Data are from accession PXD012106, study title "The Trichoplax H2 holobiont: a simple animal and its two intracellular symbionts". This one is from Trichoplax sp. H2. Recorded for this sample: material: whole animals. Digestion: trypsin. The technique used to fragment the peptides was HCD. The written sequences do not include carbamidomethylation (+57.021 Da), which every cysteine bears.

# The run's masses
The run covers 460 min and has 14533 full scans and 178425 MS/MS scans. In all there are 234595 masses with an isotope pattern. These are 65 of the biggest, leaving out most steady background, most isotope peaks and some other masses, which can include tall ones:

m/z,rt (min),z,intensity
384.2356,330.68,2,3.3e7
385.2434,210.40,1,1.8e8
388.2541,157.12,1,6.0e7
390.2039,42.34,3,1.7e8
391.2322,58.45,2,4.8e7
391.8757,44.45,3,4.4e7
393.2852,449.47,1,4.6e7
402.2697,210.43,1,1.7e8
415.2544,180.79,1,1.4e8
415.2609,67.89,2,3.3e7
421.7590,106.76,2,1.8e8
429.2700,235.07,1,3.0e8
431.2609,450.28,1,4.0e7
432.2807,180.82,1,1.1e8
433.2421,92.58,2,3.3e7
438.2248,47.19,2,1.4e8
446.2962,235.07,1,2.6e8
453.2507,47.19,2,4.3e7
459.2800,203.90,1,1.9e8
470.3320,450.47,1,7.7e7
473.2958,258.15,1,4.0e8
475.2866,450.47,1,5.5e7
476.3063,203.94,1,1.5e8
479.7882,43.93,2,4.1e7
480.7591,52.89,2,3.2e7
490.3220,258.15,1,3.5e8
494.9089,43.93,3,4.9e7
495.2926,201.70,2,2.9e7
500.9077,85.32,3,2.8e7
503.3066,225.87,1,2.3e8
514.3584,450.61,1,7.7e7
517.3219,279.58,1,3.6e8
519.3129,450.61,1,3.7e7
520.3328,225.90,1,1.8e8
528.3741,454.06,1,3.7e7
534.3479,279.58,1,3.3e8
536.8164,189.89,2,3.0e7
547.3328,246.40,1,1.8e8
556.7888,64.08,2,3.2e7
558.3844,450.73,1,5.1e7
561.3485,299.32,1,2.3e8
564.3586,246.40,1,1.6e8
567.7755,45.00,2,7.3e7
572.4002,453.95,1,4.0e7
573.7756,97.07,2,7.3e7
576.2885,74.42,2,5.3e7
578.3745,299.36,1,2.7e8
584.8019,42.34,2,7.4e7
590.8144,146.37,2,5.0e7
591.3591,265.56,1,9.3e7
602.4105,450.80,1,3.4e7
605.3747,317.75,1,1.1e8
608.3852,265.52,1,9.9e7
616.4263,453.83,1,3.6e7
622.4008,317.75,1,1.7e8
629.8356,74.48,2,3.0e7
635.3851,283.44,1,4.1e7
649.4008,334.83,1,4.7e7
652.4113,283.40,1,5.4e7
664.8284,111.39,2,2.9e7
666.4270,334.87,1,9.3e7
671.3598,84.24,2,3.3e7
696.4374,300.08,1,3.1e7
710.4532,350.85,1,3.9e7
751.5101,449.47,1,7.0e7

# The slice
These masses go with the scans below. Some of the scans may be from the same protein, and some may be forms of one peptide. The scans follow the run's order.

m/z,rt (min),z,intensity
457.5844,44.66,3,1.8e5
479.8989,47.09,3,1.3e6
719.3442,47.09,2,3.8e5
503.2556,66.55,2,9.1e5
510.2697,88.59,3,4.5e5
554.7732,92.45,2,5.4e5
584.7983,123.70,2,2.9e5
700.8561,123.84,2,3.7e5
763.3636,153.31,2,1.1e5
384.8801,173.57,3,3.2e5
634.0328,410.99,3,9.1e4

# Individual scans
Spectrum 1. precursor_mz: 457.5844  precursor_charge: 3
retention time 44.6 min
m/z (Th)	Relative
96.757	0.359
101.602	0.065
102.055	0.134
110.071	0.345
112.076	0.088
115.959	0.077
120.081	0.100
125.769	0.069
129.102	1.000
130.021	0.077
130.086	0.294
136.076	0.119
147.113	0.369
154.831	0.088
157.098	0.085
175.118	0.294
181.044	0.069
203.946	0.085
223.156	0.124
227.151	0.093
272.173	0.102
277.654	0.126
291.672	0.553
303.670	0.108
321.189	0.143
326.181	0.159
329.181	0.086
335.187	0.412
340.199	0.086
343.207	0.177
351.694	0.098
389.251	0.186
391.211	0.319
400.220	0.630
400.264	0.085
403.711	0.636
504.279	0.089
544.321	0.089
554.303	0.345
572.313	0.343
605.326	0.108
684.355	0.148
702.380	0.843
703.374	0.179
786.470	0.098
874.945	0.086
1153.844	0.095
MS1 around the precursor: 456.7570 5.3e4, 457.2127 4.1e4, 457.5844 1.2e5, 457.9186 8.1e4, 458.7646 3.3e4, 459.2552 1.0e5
Peptide: RKAESPPTDLTR - 99%
Protein: Terpene cyclase/mutase family member (TRIADDRAFT_22852, B3RQW9, Trichoplax adhaerens)
Fragment assignments: 175.118 y1; 389.251 y3; 504.279 y4; 605.326 y5; 702.380 y6; 351.694 y6^2; 400.220 y7^2; 572.313 b5; 335.187 b6^2; 391.211 y7-H2O^2; 554.303 b5-H2O; 277.654 b5-H2O^2; 326.181 b6-H2O^2; 544.321 a5; 329.181 internal-KAE; 102.055 imm. E

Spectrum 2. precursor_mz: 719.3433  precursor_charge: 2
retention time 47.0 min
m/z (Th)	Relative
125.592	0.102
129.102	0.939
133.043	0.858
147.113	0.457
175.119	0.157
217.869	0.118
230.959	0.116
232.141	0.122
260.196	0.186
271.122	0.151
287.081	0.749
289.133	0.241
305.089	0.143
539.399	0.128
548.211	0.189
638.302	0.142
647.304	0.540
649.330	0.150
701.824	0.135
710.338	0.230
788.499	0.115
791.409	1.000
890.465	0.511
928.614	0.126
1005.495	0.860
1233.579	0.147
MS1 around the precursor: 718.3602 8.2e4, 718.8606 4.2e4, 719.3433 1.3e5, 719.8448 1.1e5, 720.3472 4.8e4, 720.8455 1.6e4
Peptide: GSCKDVAACQTLK - 99%
Protein: Expressed protein (TRIADDRAFT_63795, B3RTA4, Trichoplax adhaerens)
Fragment assignments: 147.113 y1; 260.196 y2; 649.330 y5; 791.409 y7; 890.465 y8; 1005.495 y9; 305.089 b3; 548.211 b5; 129.102 y1-H2O; 638.302 y11-H2O^2; 287.081 b3-H2O; 710.338 p-H2O^2; 289.133 internal-CK; 133.043 imm. C(cam)

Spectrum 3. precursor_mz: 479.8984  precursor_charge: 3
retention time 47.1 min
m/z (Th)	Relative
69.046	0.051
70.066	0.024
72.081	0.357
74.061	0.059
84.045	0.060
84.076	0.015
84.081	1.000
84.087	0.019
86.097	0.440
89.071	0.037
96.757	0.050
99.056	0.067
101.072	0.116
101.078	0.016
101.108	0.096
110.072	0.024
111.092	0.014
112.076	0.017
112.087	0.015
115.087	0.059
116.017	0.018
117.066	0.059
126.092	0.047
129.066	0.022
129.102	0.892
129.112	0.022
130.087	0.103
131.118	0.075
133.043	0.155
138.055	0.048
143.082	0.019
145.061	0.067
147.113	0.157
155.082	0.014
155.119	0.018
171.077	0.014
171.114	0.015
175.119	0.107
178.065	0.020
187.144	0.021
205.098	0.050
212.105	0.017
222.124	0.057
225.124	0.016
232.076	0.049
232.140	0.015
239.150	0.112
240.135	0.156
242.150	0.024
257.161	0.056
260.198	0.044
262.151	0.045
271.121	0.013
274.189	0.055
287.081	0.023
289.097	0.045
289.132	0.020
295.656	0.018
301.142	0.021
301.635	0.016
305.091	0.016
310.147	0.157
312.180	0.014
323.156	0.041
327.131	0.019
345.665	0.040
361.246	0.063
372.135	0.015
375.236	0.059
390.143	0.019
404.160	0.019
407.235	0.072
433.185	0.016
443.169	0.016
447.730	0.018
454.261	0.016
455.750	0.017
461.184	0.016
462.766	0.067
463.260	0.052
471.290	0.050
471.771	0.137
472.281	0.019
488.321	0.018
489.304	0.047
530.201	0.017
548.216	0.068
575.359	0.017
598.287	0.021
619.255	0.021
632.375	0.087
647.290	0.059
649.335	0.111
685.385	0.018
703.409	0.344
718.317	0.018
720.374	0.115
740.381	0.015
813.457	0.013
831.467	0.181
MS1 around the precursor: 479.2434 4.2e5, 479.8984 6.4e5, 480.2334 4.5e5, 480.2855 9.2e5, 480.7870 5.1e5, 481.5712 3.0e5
Same neutral mass as scan 2, in a different charge state and at about the same time. The peaks in common include that scan's b3, b5, y1, y2 and y5.
Peptide: GSCKDVAACQTLK - 99%
Protein: Expressed protein (TRIADDRAFT_63795, B3RTA4, Trichoplax adhaerens)
Fragment assignments: 147.113 y1; 74.061 y1^2; 260.198 y2; 361.246 y3; 489.304 y4; 649.335 y5; 720.374 y6; 145.061 b2; 305.091 b3; 433.185 b4; 548.216 b5; 647.290 b6; 718.317 b7; 129.102 y1-H2O; 130.087 y1-NH3; 471.290 y4-H2O; 472.281 y4-NH3; 287.081 b3-H2O; 530.201 b5-H2O; 117.066 a2; 242.150 internal-VAA; 372.135 internal-CQT-H2O; 390.143 internal-CQT; 404.160 internal-CKD; 461.184 internal-ACQT; 72.081 imm. V; 84.045 imm. Q-NH3; 84.081 imm. K-NH3; 86.097 imm. L/I; 101.072 imm. Q; 101.108 imm. K; 133.043 imm. C(cam)
Probably co-isolated: KQAGSLLSR, charge 2, m/z 480.29; its peaks: 175.119 y1; 257.161 b2; 262.151 y2; 375.236 y3; 488.321 y4; 632.375 y6; 703.409 y7; 831.467 y8

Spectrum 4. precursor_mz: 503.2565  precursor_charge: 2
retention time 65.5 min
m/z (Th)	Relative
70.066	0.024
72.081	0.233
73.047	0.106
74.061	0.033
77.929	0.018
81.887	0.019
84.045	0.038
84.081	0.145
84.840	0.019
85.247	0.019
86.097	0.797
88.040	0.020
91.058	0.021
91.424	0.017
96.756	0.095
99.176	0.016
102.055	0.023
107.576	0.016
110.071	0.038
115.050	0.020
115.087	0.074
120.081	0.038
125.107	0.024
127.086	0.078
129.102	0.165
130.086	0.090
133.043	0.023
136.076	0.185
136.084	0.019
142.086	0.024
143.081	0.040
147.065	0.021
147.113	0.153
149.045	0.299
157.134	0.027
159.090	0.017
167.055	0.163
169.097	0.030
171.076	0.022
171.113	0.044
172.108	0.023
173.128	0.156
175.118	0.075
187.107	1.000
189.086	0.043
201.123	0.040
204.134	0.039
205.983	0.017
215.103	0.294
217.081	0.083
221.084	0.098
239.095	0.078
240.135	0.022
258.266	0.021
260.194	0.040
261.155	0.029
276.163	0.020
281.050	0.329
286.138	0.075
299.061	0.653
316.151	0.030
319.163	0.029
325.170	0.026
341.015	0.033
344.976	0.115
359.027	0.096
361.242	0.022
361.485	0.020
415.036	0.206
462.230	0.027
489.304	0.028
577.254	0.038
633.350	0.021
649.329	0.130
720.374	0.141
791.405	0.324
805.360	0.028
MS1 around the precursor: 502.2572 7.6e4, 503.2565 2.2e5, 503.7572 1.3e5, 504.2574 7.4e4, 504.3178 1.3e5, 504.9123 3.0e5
Relative to scan 2, the neutral mass is about 432.17 Da lighter. Recurring here: that scan's y1, y2, y5 and y7.
Peptide: DVAACQTLK - 99%
Protein: Expressed protein (TRIADDRAFT_63795, B3RTA4, Trichoplax adhaerens)
Fragment assignments: 147.113 y1; 260.194 y2; 361.242 y3; 489.304 y4; 649.329 y5; 325.170 y5^2; 720.374 y6; 791.405 y7; 215.103 b2; 286.138 b3; 129.102 y1-H2O; 130.086 y1-NH3; 88.040 a1; 187.107 a2; 115.087 internal-AA-CO; 143.081 internal-AA; 171.113 internal-VA; 72.081 imm. V; 74.061 imm. T; 84.045 imm. Q-NH3; 84.081 imm. K-NH3; 86.097 imm. L/I; 133.043 imm. C(cam)

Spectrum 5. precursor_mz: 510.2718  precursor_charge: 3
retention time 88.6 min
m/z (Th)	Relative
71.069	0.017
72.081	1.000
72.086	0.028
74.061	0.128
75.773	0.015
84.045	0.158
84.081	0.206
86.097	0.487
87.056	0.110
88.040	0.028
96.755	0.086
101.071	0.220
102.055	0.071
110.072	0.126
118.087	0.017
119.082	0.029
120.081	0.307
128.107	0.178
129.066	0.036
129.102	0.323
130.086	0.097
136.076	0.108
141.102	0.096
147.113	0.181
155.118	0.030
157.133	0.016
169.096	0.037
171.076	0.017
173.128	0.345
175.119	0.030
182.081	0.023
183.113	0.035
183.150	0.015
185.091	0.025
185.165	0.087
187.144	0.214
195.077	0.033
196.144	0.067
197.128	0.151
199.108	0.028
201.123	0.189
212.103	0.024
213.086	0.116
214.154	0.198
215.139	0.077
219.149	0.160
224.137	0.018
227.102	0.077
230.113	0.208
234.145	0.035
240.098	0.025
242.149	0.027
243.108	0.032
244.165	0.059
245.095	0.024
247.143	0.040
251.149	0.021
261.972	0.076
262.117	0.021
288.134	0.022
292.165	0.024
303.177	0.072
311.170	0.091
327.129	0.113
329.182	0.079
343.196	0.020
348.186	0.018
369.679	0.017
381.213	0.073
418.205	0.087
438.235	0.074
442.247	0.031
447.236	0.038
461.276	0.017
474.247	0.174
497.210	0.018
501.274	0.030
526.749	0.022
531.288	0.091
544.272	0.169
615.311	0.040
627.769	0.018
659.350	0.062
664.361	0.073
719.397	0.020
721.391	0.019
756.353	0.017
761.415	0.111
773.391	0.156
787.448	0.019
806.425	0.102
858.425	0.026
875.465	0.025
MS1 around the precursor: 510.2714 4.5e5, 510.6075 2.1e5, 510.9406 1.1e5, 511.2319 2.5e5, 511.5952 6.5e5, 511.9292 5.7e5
Peptide: VTQIPDNPPEYKK - 99%
Protein: Terpene cyclase/mutase family member (TRIADDRAFT_22852, B3RQW9, Trichoplax adhaerens)
Fragment assignments: 147.113 y1; 74.061 y1^2; 664.361 y5; 761.415 y6; 381.213 y6^2; 875.465 y7; 438.235 y7^2; 544.272 y9^2; 201.123 b2; 329.182 b3; 129.102 y1-H2O; 130.086 y1-NH3; 858.425 y7-NH3; 183.113 b2-H2O; 311.170 b3-H2O; 173.128 a2; 327.129 internal-PDN; 343.196 internal-TQI; 615.311 internal-PPEYK; 72.081 imm. V; 84.045 imm. E-H2O; 84.081 imm. K-NH3; 86.097 imm. L/I; 87.056 imm. N; 88.040 imm. D; 101.071 imm. Q; 102.055 imm. E; 136.076 imm. Y

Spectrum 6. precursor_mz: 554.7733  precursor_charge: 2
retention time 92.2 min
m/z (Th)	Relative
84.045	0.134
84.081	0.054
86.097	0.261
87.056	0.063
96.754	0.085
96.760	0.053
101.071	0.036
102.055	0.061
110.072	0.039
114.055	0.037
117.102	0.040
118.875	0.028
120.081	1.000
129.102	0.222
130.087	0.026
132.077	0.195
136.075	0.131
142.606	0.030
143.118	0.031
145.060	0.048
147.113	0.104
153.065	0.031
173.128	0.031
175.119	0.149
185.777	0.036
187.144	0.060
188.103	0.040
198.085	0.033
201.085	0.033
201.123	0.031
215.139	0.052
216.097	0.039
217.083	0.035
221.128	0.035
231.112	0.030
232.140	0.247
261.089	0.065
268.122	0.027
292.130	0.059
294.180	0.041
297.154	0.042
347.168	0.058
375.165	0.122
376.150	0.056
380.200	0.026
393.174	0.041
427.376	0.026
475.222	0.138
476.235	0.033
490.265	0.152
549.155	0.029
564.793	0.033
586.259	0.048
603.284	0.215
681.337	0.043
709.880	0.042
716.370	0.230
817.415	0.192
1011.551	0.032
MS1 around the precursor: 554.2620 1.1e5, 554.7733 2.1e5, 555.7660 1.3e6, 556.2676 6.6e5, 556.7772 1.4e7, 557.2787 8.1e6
Peptide: SGFTLQQDGR - 99%
Protein: EGF-like domain-containing protein (TRIADDRAFT_9204, B3SD50, Trichoplax adhaerens)
Fragment assignments: 175.119 y1; 232.140 y2; 347.168 y3; 475.222 y4; 603.284 y5; 716.370 y6; 817.415 y7; 145.060 b2; 292.130 b3; 393.174 b4; 586.259 y5-NH3; 375.165 b4-H2O; 187.144 internal-TL-CO; 215.139 internal-TL; 490.265 internal-FTLQ; 84.045 imm. Q-NH3; 86.097 imm. L/I; 101.071 imm. Q; 120.081 imm. F

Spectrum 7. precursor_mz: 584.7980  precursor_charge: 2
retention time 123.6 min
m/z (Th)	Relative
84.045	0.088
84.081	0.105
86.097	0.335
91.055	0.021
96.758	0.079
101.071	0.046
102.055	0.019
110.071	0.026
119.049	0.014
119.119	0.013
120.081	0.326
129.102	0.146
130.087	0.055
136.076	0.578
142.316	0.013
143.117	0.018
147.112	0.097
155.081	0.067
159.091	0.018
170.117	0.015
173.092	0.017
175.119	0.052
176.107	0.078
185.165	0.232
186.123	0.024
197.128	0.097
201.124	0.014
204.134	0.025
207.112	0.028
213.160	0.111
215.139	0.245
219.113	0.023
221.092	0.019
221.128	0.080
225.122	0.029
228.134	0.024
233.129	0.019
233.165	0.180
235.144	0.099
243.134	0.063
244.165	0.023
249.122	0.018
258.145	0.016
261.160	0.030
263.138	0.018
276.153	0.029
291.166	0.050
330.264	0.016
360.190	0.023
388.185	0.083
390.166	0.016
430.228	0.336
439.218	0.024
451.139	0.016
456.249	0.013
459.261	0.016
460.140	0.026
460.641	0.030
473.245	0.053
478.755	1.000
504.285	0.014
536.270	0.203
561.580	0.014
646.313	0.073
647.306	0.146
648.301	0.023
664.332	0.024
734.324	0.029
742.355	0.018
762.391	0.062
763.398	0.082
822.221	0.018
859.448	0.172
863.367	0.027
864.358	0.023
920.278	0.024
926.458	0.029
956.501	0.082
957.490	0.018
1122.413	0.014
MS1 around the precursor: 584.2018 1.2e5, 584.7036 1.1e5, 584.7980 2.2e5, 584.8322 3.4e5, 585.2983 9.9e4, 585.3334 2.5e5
Peptide: ELYVQPYEK - 99%
Protein: Terpene cyclase/mutase family member (TRIADDRAFT_22852, B3RQW9, Trichoplax adhaerens)
Fragment assignments: 147.112 y1; 276.153 y2; 439.218 y3; 536.270 y4; 664.332 y5; 763.398 y6; 926.458 y7; 243.134 b2; 129.102 y1-H2O; 130.087 y1-NH3; 258.145 y2-H2O; 646.313 y5-H2O; 647.306 y5-NH3; 225.122 b2-H2O; 388.185 b3-H2O; 102.055 a1; 215.139 a2; 390.166 internal-PYE; 84.045 imm. E-H2O; 84.081 imm. K-NH3; 86.097 imm. L/I; 101.071 imm. Q; 136.076 imm. Y

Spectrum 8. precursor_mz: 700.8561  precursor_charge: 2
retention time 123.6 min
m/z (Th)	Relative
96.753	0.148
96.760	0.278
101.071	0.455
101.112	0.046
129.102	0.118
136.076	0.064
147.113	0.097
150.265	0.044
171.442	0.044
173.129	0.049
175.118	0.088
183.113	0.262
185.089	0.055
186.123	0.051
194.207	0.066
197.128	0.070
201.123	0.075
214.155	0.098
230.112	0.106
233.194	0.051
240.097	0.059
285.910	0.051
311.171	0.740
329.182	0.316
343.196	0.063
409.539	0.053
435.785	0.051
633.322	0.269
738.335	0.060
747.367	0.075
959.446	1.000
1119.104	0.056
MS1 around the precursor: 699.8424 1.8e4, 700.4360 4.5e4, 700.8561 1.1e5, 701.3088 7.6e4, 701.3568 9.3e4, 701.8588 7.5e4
Compared with scan 5, this peptide measures about 128.10 Da lighter. The peaks in common include scan 5's b2, b3 and y1. Moved by the same mass: scan 5's y6 to 633.322 (y5 here), y7 to 747.367 (y6 here).
Peptide: VTQIPDNPPEYK - 99%
Protein: Terpene cyclase/mutase family member (TRIADDRAFT_22852, B3RQW9, Trichoplax adhaerens)
Fragment assignments: 147.113 y1; 633.322 y5; 747.367 y6; 959.446 y8; 201.123 b2; 329.182 b3; 129.102 y1-H2O; 183.113 b2-H2O; 311.171 b3-H2O; 173.129 a2; 230.112 internal-TQ; 343.196 internal-TQI; 101.071 imm. Q; 136.076 imm. Y

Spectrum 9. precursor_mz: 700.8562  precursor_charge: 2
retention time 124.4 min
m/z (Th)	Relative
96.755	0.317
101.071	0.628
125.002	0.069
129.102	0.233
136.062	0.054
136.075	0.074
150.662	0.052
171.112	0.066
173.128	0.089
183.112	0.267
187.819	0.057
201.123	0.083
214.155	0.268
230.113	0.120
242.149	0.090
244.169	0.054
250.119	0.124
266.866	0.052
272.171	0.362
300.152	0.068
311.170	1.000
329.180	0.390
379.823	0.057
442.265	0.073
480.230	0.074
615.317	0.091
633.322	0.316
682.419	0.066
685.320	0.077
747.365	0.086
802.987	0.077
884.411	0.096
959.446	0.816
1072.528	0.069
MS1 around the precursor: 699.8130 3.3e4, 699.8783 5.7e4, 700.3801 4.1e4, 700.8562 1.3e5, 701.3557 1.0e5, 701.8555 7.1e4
The same precursor as scan 8. Shared peaks include that scan's b2, b3, y5, y6 and y8.
Peptide: VTQIPDNPPEYK - 90%
Protein: Terpene cyclase/mutase family member (TRIADDRAFT_22852, B3RQW9, Trichoplax adhaerens)
Fragment assignments: 633.322 y5; 747.365 y6; 959.446 y8; 480.230 y8^2; 1072.528 y9; 201.123 b2; 329.180 b3; 442.265 b4; 129.102 y1-H2O; 615.317 y5-H2O; 183.112 b2-H2O; 311.170 b3-H2O; 173.128 a2; 214.155 internal-QI-CO; 230.113 internal-TQ; 242.149 internal-QI; 101.071 imm. Q; 136.075 imm. Y

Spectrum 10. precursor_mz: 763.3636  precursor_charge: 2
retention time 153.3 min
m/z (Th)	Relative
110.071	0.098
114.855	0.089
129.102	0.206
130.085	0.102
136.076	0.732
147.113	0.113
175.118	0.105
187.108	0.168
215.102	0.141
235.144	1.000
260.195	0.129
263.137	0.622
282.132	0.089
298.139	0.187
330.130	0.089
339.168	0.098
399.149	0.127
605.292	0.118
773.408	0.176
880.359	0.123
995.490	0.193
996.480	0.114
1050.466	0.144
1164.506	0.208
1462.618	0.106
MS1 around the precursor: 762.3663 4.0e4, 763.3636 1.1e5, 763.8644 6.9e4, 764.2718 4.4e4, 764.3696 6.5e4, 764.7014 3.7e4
Peptide: YVVNGLDCGCQLK - 99%
Protein: Expressed protein (TRIADDRAFT_63795, B3RTA4, Trichoplax adhaerens)
Fragment assignments: 147.113 y1; 260.195 y2; 880.359 y7; 1050.466 y9; 1164.506 y10; 263.137 b2; 129.102 y1-H2O; 130.085 y1-NH3; 235.144 a2; 136.076 imm. Y

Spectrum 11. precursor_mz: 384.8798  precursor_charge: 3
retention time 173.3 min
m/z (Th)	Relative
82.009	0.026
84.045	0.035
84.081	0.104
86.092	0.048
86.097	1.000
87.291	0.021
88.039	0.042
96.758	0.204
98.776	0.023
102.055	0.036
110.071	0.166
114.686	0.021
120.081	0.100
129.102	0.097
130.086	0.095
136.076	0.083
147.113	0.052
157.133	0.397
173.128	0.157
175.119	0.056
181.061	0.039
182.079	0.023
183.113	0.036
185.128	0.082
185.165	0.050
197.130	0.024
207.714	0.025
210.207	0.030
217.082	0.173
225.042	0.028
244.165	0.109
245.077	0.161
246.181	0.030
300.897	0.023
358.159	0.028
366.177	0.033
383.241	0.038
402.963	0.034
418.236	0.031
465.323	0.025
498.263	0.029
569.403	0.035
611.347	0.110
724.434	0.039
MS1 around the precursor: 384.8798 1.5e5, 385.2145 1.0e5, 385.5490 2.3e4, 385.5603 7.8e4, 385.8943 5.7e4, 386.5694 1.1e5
Peptide: ALDELLDHVK - 99%
Protein: Terpene cyclase/mutase family member (TRIADDRAFT_22852, B3RQW9, Trichoplax adhaerens)
Fragment assignments: 147.113 y1; 246.181 y2; 383.241 y3; 498.263 y4; 611.347 y5; 724.434 y6; 185.128 b2; 129.102 y1-H2O; 130.086 y1-NH3; 418.236 y7-H2O^2; 157.133 a2; 217.082 internal-DE-CO; 245.077 internal-DE; 358.159 internal-LDE; 366.177 internal-LDH; 84.045 imm. E-H2O; 84.081 imm. K-NH3; 86.097 imm. L/I; 88.039 imm. D; 102.055 imm. E; 110.071 imm. H

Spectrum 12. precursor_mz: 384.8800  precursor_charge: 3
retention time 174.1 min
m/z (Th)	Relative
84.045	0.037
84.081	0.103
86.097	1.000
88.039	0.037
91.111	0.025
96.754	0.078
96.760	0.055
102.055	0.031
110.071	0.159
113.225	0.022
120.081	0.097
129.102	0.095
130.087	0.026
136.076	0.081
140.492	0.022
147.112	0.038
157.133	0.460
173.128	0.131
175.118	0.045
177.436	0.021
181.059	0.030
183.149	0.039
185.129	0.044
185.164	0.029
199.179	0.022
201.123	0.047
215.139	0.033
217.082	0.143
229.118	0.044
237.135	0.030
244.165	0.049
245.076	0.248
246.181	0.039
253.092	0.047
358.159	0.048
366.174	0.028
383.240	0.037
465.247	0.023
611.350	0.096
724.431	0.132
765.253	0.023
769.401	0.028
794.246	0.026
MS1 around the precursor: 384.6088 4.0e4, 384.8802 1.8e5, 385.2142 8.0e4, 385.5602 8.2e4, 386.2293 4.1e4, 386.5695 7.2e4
Same precursor as scan 11. Shared peaks include scan 11's b2, y1, y2, y3, y5 and y6.
Peptide: ALDELLDHVK - 99%
Protein: Terpene cyclase/mutase family member (TRIADDRAFT_22852, B3RQW9, Trichoplax adhaerens)
Fragment assignments: 147.112 y1; 246.181 y2; 383.240 y3; 611.350 y5; 724.431 y6; 185.129 b2; 129.102 y1-H2O; 130.087 y1-NH3; 157.133 a2; 201.123 internal-LD-CO; 217.082 internal-DE-CO; 229.118 internal-LD; 237.135 internal-HV; 245.076 internal-DE; 253.092 internal-DH; 358.159 internal-LDE; 465.247 internal-LDHV; 84.045 imm. E-H2O; 84.081 imm. K-NH3; 86.097 imm. L/I; 88.039 imm. D; 102.055 imm. E; 110.071 imm. H

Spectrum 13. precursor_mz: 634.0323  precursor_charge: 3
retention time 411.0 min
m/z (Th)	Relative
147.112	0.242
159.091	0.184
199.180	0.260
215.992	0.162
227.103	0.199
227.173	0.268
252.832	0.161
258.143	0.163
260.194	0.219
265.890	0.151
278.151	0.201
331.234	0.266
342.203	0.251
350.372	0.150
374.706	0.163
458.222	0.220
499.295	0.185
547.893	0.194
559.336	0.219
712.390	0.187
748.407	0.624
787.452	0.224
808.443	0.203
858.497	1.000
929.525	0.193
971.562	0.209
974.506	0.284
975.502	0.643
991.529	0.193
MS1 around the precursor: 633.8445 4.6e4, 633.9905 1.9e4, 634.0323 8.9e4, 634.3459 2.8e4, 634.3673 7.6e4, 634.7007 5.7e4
Peptide: MKLDLLNTLADIEVALK - 90%
Protein: Poly [ADP-ribose] polymerase (TRIADDRAFT_23639, B3RVK2, Trichoplax adhaerens)
Fragment assignments: 147.112 y1; 260.194 y2; 331.234 y3; 559.336 y5; 787.452 y7; 858.497 y8; 971.562 y9; 929.525 b8; 342.203 internal-LDL

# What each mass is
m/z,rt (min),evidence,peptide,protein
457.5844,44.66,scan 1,RKAESPPTDLTR,Terpene cyclase/mutase family member (B3RQW9)
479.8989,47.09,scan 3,GSCKDVAACQTLK,Expressed protein (B3RTA4)
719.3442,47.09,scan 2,GSCKDVAACQTLK,Expressed protein (B3RTA4)
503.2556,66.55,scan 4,DVAACQTLK,Expressed protein (B3RTA4)
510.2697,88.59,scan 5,VTQIPDNPPEYKK,Terpene cyclase/mutase family member (B3RQW9)
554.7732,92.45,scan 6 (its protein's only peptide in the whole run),SGFTLQQDGR,EGF-like domain-containing protein (B3SD50) (rests on one peptide)
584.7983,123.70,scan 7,ELYVQPYEK,Terpene cyclase/mutase family member (B3RQW9)
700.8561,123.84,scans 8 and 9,VTQIPDNPPEYK,Terpene cyclase/mutase family member (B3RQW9)
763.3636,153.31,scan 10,YVVNGLDCGCQLK,Expressed protein (B3RTA4)
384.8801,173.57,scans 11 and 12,ALDELLDHVK,Terpene cyclase/mutase family member (B3RQW9)
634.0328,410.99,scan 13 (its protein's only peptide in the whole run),MKLDLLNTLADIEVALK,Poly [ADP-ribose] polymerase (B3RVK2) (rests on one peptide)

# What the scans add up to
- Scans 1, 5, 7, 8, 9, 11 and 12: 5 peptides of Terpene cyclase/mutase family member (TRIADDRAFT_22852, B3RQW9, Trichoplax adhaerens). These scans cover residues 3-14, 253-261, 306-315 and 411-423 of its 717 residues.
- Scans 2, 3, 4 and 10: 3 peptides of Expressed protein (TRIADDRAFT_63795, B3RTA4, Trichoplax adhaerens). These scans cover residues 37-49 and 100-112 of its 270 residues.